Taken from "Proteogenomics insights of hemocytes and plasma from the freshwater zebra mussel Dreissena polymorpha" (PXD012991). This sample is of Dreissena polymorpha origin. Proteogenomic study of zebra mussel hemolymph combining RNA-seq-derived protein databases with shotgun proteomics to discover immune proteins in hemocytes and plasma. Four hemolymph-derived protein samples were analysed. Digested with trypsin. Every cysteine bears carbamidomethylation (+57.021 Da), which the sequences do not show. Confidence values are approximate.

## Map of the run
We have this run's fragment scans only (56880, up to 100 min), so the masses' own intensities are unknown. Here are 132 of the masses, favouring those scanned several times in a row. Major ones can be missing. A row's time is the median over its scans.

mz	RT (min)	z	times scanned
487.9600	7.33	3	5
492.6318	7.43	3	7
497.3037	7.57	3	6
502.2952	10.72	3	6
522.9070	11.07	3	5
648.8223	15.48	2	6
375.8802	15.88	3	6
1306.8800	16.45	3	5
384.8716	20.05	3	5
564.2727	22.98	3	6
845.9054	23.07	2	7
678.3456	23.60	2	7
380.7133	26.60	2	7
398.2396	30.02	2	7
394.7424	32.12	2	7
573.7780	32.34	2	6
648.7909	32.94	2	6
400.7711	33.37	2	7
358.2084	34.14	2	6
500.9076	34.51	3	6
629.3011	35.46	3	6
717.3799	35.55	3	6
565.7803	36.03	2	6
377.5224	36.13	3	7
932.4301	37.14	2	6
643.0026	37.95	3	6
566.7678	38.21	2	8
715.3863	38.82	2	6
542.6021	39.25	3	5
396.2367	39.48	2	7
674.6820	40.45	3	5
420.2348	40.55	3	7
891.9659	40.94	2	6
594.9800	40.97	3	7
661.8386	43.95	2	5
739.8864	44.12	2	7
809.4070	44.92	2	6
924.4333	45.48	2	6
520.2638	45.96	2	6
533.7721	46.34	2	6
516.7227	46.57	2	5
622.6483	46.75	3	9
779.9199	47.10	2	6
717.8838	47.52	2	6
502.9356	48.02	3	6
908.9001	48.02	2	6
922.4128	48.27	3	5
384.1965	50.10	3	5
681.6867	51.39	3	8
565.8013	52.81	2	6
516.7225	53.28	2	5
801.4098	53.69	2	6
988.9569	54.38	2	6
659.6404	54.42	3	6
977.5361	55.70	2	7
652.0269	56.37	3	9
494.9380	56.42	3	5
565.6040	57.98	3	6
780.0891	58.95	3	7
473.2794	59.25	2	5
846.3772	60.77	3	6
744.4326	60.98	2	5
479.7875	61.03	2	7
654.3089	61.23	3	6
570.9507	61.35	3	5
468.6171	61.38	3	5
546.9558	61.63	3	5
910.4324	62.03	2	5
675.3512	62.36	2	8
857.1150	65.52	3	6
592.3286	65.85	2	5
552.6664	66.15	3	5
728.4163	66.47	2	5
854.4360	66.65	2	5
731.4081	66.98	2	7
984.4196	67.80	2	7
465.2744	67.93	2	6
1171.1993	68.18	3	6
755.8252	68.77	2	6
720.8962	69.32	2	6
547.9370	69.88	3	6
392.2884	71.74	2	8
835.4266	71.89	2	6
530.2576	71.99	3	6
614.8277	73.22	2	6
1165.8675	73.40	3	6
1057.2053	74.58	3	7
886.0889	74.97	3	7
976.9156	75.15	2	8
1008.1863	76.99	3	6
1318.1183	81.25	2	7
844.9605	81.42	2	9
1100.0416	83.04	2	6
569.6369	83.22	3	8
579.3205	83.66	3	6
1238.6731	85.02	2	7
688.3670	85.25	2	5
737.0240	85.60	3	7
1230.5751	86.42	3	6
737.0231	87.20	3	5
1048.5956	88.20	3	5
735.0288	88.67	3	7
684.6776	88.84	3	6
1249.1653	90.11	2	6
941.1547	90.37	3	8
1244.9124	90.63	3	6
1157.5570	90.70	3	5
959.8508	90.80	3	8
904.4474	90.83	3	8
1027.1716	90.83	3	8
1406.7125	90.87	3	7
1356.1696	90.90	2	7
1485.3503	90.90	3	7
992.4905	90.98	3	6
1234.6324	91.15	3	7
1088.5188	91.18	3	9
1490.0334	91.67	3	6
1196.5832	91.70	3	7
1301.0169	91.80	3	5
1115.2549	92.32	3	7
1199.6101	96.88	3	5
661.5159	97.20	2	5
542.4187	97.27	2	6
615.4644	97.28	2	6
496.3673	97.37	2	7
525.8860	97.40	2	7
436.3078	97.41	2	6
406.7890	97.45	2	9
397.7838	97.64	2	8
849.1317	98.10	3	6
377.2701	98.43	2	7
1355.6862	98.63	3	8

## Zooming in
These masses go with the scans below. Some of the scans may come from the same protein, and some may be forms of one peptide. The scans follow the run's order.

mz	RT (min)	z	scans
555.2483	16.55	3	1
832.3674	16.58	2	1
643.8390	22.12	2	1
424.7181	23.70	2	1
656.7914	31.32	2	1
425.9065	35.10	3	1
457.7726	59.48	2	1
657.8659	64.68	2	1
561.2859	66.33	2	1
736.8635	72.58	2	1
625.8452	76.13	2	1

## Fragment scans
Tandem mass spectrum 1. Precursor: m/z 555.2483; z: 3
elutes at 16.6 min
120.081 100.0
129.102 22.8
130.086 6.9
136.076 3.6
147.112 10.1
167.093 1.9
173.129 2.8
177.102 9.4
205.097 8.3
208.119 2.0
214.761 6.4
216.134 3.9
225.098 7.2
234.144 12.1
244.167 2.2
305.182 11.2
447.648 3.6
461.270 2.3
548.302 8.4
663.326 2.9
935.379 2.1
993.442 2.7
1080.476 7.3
Fragment assignments:
- y1, 147.112
- y2, 234.144
- y3, 305.182
- y5, 461.270
- y6, 548.302
- y7, 663.326
- y10, 993.442
- y11, 1080.476
- b2, 205.097
- y1-H2O, 129.102
- y1-NH3, 130.086
- y2-H2O, 216.134
- a2, 177.102
- internal HS, 225.098
- F immonium, 120.081
Putative peptide: FGNAGHSTNDDSGVASK [very strong]
Source protein: Uncharacterized protein (DPMN_145835, A0A9D4F979)

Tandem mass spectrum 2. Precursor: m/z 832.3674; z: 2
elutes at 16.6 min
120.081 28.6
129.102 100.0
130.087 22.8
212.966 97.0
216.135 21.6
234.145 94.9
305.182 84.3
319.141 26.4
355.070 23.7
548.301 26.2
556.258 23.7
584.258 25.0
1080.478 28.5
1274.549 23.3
Same neutral mass as scan 1, in a different charge state and at about the same time. The peaks in common include scan 1's y2, y3, y6 and y11.
Fragment assignments:
- y2, 234.145
- y3, 305.182
- y6, 548.301
- y11, 1080.478
- y13, 1274.549
- b3, 319.141
- b6, 584.258
- y1-H2O, 129.102
- y1-NH3, 130.087
- y2-H2O, 216.135
- a6, 556.258
- F immonium, 120.081
Putative peptide: FGNAGHSTNDDSGVASK [strong]
Source protein: Uncharacterized protein (DPMN_145835, A0A9D4F979)

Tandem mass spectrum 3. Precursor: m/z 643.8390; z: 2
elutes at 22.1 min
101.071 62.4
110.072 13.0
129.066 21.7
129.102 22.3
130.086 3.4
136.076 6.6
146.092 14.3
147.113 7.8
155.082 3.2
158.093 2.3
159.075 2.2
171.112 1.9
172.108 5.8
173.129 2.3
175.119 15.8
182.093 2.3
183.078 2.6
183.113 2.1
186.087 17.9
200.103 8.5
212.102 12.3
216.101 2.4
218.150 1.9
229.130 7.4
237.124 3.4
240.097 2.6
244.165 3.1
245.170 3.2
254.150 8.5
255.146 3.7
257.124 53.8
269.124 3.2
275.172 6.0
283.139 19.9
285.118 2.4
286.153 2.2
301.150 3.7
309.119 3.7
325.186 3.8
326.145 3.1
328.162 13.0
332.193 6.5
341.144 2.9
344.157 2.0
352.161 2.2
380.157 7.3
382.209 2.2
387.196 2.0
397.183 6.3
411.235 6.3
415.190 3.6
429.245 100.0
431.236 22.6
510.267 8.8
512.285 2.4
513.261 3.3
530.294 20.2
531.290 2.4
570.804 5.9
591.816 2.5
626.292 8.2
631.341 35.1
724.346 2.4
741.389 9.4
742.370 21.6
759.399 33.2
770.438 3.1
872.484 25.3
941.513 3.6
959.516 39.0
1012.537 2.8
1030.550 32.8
Fragment assignments:
- y1, 147.113
- y2, 218.150
- y3, 275.172
- y4, 332.193
- y5, 429.245
- y6, 530.294
- y7, 631.341
- y8, 759.399
- y9, 872.484
- y10, 959.516
- y11, 1030.550
- b2, 129.066
- b3, 257.124
- b4, 328.162
- b5, 415.190
- y1-H2O, 129.102
- y1-NH3, 130.086
- y6-H2O, 512.285
- y6-NH3, 513.261
- y8-H2O, 741.389
- y8-NH3, 742.370
- y10-H2O, 941.513
- y11-H2O, 1012.537
- y12-H2O 2+, 570.804
- b3-NH3, 240.097
- b5-H2O, 397.183
- b6-H2O, 510.267
- a2, 101.071
- a3, 229.130
- a5, 387.196
- internal PG, 155.082
- internal GQ-CO, 158.093
- internal AS, 159.075
- internal QA-CO, 172.108
- internal GQ, 186.087
- internal QA, 200.103
- internal PGG, 212.102
- internal PGGA, 283.139
- internal GQAS, 344.157
Putative peptide: AGQASIQTTPGGAK [very strong]
Source protein: Fibronectin type-III domain-containing protein (DPMN_005633, A0A9D4MSK6)

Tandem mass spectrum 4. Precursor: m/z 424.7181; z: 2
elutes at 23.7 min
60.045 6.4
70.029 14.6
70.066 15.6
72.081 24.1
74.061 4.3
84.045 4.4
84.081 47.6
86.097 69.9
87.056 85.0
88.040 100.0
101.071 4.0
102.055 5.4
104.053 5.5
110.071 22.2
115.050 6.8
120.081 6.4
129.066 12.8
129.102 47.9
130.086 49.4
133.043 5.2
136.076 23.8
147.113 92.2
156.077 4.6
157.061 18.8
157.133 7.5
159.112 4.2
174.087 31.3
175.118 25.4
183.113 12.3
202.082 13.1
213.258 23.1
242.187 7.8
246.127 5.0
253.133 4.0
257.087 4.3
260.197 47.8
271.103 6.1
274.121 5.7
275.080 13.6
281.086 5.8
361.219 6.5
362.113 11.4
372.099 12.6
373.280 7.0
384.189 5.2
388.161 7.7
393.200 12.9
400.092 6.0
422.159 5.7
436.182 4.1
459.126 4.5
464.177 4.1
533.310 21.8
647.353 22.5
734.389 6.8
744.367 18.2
Fragment assignments:
- y1, 147.113
- y2, 260.197
- y3, 373.280
- y4, 533.310
- y5, 647.353
- y6, 734.389
- b2, 202.082
- y1-H2O, 129.102
- y1-NH3, 130.086
- y2-H2O, 242.187
- b4-NH3, 459.126
- a1, 87.056
- a2, 174.087
- internal CI-CO, 246.127
- internal CI, 274.121
- internal NC, 275.080
- internal SNC, 362.113
- internal NCI, 388.161
- S immonium, 60.045
- K-NH3 immonium, 84.081
- L/I immonium, 86.097
- C(cam) immonium, 133.043
Putative peptide: NSNCILK [very strong]
Source protein: Ig-like domain-containing protein (DPMN_123810, A0A9D4GV61)

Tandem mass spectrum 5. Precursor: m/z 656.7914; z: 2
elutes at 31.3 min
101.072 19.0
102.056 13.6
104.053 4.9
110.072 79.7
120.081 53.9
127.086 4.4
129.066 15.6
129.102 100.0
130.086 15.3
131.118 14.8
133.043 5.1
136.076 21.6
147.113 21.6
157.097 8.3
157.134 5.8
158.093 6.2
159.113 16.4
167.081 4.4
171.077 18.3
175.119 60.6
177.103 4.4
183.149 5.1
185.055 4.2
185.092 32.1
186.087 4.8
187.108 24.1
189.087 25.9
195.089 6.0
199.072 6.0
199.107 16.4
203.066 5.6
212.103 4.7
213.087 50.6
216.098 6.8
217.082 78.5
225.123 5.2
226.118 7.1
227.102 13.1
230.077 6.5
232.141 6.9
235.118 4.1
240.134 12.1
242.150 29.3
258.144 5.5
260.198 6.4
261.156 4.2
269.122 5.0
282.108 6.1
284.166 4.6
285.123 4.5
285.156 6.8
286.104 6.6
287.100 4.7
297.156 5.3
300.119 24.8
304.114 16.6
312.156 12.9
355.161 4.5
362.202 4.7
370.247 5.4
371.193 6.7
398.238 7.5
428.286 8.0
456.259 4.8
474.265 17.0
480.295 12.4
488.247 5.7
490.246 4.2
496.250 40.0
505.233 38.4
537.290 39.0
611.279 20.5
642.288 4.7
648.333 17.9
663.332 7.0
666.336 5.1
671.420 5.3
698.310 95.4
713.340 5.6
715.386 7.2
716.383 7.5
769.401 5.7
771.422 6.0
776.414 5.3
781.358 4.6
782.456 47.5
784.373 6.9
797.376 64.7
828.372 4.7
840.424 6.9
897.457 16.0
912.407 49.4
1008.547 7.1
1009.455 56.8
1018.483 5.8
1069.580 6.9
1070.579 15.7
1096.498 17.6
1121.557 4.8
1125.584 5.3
Fragment assignments:
- y1, 175.119
- y2, 232.141
- y4, 496.250
- y5, 611.279
- y6, 698.310
- y7, 797.376
- y8, 912.407
- y9, 1009.455
- y9 2+, 505.233
- y10, 1096.498
- b2, 217.082
- b3, 304.114
- y1-NH3, 158.093
- b2-H2O, 199.072
- b3-H2O, 286.104
- a2, 189.087
- internal DSP-H2O, 282.108
- internal DSP, 300.119
- internal PDV, 312.156
- Y immonium, 136.076
Putative peptide: TDSPDVSDTYGR [strong]
Source protein: Uncharacterized protein (DPMN_145835, A0A9D4F979)

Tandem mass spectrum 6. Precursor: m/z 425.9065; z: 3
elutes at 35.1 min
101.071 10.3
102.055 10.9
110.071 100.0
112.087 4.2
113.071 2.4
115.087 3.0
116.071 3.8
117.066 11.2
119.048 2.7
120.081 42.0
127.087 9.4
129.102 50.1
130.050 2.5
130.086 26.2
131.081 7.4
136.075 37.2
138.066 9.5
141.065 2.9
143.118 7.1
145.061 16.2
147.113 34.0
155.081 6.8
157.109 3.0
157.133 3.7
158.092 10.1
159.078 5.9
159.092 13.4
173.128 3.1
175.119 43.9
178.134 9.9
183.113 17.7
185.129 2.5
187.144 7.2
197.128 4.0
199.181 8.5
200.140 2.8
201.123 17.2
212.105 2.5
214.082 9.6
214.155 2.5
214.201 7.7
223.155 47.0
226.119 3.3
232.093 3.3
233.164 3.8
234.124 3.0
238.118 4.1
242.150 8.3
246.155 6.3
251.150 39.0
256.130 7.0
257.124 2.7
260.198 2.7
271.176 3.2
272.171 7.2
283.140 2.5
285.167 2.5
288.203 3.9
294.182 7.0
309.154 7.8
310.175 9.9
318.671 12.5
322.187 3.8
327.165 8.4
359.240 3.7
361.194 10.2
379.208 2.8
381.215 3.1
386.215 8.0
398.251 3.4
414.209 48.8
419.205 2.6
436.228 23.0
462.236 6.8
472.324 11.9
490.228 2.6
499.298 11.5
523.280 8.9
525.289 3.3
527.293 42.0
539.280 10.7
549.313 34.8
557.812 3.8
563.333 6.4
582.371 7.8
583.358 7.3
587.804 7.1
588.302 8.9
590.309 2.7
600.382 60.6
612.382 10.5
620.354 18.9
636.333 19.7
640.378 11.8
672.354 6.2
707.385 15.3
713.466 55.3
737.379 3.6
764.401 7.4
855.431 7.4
Fragment assignments:
- y1, 147.113
- y2, 310.175
- y3, 381.215
- y5, 539.280
- y6, 636.333
- y6 2+, 318.671
- b2, 285.167
- b3, 414.209
- b4, 527.293
- b5, 640.378
- y1-H2O, 129.102
- y1-NH3, 130.086
- a3, 386.215
- a4, 499.298
- a5, 612.382
- internal PGT-H2O, 238.118
- internal PGT, 256.130
- internal PGTA, 327.165
- internal PGTAY, 490.228
- Q immonium, 101.071
- E immonium, 102.055
- R-NH3 immonium, 112.087
- Y immonium, 136.075
Putative peptide: RQELLPGTAYK [very strong]
Source protein: Fibronectin type-III domain-containing protein (DPMN_005633, A0A9D4MSK6)

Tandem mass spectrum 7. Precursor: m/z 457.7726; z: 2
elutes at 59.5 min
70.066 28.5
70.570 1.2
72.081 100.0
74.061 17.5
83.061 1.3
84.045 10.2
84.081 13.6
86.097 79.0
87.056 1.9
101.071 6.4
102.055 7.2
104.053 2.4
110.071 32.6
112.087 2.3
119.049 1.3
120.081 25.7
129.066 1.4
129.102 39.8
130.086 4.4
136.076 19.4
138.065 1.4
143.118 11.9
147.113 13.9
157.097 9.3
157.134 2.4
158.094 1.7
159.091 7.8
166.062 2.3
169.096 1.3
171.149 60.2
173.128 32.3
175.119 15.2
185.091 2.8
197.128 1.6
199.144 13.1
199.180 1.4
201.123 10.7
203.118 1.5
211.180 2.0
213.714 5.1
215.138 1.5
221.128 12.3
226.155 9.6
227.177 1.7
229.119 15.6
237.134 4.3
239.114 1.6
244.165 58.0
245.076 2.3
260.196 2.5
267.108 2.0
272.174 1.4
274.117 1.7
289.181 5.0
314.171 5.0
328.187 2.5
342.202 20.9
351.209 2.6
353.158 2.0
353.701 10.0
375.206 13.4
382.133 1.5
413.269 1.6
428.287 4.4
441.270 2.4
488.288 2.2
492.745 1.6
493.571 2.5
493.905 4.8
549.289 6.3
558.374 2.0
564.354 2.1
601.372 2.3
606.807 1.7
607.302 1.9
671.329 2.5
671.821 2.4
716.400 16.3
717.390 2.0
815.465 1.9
Fragment assignments:
- y1, 147.113
- y2, 244.165
- y3, 375.206
- y4, 488.288
- y5, 601.372
- y6, 716.400
- y7, 815.465
- b2, 199.144
- b3, 314.171
- y1-H2O, 129.102
- y1-NH3, 130.086
- y2-H2O, 226.155
- a2, 171.149
- internal LL-CO, 199.180
- internal DL-CO, 201.123
- internal LL, 227.177
- internal DL, 229.119
- internal VDL, 328.187
- internal DLL, 342.202
- internal VDLL, 441.270
- P immonium, 70.066
- V immonium, 72.081
- K-NH3 immonium, 84.081
- L/I immonium, 86.097
- M immonium, 104.053
Putative peptide: VVDLLMPK [very strong]
Source protein: Fibronectin type-III domain-containing protein (DPMN_005633, A0A9D4MSK6)

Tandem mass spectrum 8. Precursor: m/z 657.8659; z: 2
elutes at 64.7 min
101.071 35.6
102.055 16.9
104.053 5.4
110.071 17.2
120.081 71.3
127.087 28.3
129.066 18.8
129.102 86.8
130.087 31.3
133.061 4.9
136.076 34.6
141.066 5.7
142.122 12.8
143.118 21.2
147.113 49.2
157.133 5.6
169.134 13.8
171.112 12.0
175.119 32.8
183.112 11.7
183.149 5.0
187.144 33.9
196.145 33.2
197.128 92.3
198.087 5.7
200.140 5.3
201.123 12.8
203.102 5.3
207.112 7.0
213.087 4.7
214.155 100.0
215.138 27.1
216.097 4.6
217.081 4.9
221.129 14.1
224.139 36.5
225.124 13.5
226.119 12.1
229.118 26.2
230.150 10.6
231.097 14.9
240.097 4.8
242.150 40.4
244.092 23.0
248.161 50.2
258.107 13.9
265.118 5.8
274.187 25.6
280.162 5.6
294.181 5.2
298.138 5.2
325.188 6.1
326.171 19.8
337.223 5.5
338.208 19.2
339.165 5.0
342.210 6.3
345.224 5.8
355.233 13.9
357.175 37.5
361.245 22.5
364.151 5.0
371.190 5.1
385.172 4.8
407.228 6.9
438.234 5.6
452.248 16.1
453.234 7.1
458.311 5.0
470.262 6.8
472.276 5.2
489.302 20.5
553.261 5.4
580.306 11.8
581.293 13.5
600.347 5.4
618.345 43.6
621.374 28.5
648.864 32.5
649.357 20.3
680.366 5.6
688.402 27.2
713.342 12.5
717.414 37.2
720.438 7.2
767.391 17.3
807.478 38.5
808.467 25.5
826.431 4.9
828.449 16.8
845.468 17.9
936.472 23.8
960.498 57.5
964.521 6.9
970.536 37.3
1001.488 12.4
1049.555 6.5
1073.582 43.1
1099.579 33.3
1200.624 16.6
Fragment assignments:
- y1, 175.119
- y2, 274.187
- y3, 345.224
- y4, 458.311
- y5, 621.374
- y6, 720.438
- y7, 807.478
- y8, 970.536
- y9, 1099.579
- y10, 1200.624
- b2, 215.138
- b2-H2O, 197.128
- b3-H2O, 326.171
- a2, 187.144
- E immonium, 102.055
- Y immonium, 136.076
Putative peptide: ITEYSVYLAVR as its M+1 isotope [strong]
Source protein: Fibronectin type-III domain-containing protein (DPMN_005633, A0A9D4MSK6)

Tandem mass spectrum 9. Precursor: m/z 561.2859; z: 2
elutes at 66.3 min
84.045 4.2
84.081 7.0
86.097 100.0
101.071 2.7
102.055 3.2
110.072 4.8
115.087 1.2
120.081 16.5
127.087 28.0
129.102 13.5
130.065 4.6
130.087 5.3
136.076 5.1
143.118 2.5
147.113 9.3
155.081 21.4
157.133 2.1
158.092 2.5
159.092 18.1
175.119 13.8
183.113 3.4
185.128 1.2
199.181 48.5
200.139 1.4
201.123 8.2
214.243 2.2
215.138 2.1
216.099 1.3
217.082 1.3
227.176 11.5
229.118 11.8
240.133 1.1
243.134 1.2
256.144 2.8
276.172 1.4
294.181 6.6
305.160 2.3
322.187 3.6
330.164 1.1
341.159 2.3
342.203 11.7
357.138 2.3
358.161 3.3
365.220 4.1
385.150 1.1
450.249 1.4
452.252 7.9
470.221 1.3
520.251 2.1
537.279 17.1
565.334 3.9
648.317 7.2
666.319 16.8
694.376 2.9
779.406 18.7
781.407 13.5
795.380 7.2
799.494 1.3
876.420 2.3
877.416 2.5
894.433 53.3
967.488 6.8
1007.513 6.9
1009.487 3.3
Fragment assignments:
- y1, 147.113
- y2, 294.181
- y3, 365.220
- y4, 452.252
- y5, 565.334
- y6, 694.376
- y7, 781.407
- y8, 967.488
- b2, 155.081
- b3, 341.159
- y1-H2O, 129.102
- y1-NH3, 130.087
- y2-H2O, 276.172
- a2, 127.087
- internal IS-H2O, 183.113
- internal IS, 201.123
- internal EI-CO, 215.138
- internal SE, 217.082
- internal EI, 243.134
- internal SEI, 330.164
- E-H2O immonium, 84.045
- K-NH3 immonium, 84.081
- L/I immonium, 86.097
- E immonium, 102.055
- F immonium, 120.081
- W immonium, 159.092
Putative peptide: GPWSEISAFK [very strong]
Source protein: Fibronectin type-III domain-containing protein (DPMN_005633, A0A9D4MSK6)
Probable second peptide in the scan: LLDLESQFR (2+, m/z 560.80): y1 175.119, b2 227.176, y2 322.187, b3 342.203, y3 450.249, y4 537.279, y5 666.319, y6 779.406, y7 894.433, y8 1007.513

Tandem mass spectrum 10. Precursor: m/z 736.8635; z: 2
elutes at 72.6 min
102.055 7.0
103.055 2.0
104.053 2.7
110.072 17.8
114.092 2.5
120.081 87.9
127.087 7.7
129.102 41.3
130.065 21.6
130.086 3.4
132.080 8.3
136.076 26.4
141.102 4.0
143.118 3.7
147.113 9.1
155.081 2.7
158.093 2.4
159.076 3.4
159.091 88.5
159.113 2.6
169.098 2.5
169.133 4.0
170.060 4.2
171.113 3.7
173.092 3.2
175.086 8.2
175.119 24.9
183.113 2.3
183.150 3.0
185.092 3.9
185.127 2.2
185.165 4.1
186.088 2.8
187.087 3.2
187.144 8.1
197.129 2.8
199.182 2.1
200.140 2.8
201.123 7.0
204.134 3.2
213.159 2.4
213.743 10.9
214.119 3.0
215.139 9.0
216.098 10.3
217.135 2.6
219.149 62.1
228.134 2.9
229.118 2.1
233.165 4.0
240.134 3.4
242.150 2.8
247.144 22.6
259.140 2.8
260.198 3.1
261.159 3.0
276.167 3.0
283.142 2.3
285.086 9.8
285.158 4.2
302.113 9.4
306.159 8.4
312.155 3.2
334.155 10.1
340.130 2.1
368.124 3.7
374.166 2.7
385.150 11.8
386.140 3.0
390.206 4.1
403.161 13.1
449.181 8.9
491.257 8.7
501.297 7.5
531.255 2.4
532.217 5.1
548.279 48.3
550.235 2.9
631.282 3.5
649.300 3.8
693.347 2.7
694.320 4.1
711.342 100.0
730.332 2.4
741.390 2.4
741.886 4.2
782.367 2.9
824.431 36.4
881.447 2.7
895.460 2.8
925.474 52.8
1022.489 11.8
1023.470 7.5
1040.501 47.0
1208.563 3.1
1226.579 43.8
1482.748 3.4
Fragment assignments:
- y1, 175.119
- y2, 276.167
- y3, 390.206
- y4, 491.257
- y5, 548.279
- y6, 711.342
- y7, 824.431
- y8, 925.474
- y9, 1040.501
- y10, 1226.579
- b2, 247.144
- b5, 649.300
- y1-NH3, 158.093
- y2-NH3, 259.140
- y5-NH3, 531.255
- y6-NH3, 694.320
- y9-H2O, 1022.489
- y9-NH3, 1023.470
- y10-H2O, 1208.563
- b5-H2O, 631.282
- a2, 219.149
- internal GT, 159.076
- internal TI-CO, 187.144
- internal TI-H2O, 197.129
- internal TI, 215.139
- internal TN, 216.098
- internal WD, 302.113
- internal FW-CO, 306.159
- internal FW, 334.155
- internal GTNT, 374.166
- internal WDT-H2O, 385.150
- internal WDT, 403.161
- internal FWD, 449.181
- F immonium, 120.081
- Y immonium, 136.076
- W immonium, 159.091
Putative peptide: VFWDTIYGTNTR [very strong]
Source protein: Uncharacterized protein (DPMN_139118, A0A9D4G5F4)

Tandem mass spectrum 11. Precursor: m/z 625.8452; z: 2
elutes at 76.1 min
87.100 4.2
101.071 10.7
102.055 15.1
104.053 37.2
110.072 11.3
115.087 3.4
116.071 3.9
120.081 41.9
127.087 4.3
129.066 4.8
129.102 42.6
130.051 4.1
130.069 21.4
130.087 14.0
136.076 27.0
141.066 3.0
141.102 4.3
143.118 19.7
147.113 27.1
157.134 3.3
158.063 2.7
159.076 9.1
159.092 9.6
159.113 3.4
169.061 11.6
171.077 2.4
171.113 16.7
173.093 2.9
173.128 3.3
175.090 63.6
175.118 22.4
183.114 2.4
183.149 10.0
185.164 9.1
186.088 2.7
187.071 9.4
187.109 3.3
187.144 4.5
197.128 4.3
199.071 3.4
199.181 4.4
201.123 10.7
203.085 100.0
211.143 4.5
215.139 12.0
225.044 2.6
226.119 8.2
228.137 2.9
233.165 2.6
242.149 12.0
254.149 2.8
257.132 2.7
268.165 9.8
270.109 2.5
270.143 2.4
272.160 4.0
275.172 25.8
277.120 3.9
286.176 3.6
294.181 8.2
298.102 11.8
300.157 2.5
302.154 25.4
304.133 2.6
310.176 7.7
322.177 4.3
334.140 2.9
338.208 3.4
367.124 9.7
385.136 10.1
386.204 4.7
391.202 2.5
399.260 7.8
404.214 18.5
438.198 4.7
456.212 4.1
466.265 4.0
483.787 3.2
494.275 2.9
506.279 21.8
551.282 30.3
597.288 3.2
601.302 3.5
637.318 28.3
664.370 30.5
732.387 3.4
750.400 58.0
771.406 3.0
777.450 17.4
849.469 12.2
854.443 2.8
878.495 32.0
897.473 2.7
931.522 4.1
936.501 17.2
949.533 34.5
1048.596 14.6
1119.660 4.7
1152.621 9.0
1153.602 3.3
Fragment assignments:
- y1, 147.113
- y3, 275.172
- y4, 404.214
- y5, 551.282
- y6, 664.370
- y7, 777.450
- y8, 878.495
- y9, 949.533
- y10, 1048.596
- b2, 203.085
- b3, 302.154
- y1-H2O, 129.102
- y1-NH3, 130.087
- y2-NH3, 201.123
- y4-H2O, 386.204
- y9-H2O, 931.522
- y9-H2O 2+, 466.265
- a2, 175.090
- internal GA-CO, 101.071
- internal GA, 129.066
- internal AV-CO, 143.118
- internal EG-CO, 159.076
- internal EG-H2O, 169.061
- internal AV, 171.113
- internal AT, 173.093
- internal EG, 187.071
- internal TL-CO, 187.144
- internal TL-H2O, 197.128
- internal TL, 215.139
- internal AVA, 242.149
- internal VAT-H2O, 254.149
- internal ATL-H2O, 268.165
- internal VAT, 272.160
- internal FE, 277.120
- internal ATL, 286.176
- internal FEG, 334.140
- internal ATLL, 399.260
- E immonium, 102.055
- M immonium, 104.053
- F immonium, 120.081
Putative peptide: MAVATLLFEGAK [very strong]
Source protein: Alkylglycerone-phosphate synthase (DPMN_078124, A0A9D4BQ83)

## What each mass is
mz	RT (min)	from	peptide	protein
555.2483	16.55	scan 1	FGNAGHSTNDDSGVASK	Uncharacterized protein (A0A9D4F979)
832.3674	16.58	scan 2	FGNAGHSTNDDSGVASK	Uncharacterized protein (A0A9D4F979)
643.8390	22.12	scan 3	AGQASIQTTPGGAK	Fibronectin type-III domain-containing protein (A0A9D4MSK6)
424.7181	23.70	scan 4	NSNCILK	Ig-like domain-containing protein (A0A9D4GV61)
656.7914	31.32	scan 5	TDSPDVSDTYGR	Uncharacterized protein (A0A9D4F979)
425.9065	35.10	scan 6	RQELLPGTAYK	Fibronectin type-III domain-containing protein (A0A9D4MSK6)
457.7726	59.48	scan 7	VVDLLMPK	Fibronectin type-III domain-containing protein (A0A9D4MSK6)
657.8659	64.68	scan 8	ITEYSVYLAVR as its M+1 isotope	Fibronectin type-III domain-containing protein (A0A9D4MSK6)
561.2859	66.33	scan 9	GPWSEISAFK	Fibronectin type-III domain-containing protein (A0A9D4MSK6)
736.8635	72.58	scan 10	VFWDTIYGTNTR	Uncharacterized protein (A0A9D4G5F4)
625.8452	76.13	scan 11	MAVATLLFEGAK	Alkylglycerone-phosphate synthase (A0A9D4BQ83)

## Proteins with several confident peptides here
- Scans 1, 2 and 5: 2 peptides of Uncharacterized protein (DPMN_145835, A0A9D4F979). These scans cover residues 113-129 and 252-263 of its 1028 residues.
- Scans 3, 6, 7, 8 and 9: 5 peptides of Fibronectin type-III domain-containing protein (DPMN_005633, A0A9D4MSK6). These scans cover residues 7-20, 530-537, 650-660, 672-681 and 717-727 of its 841 residues.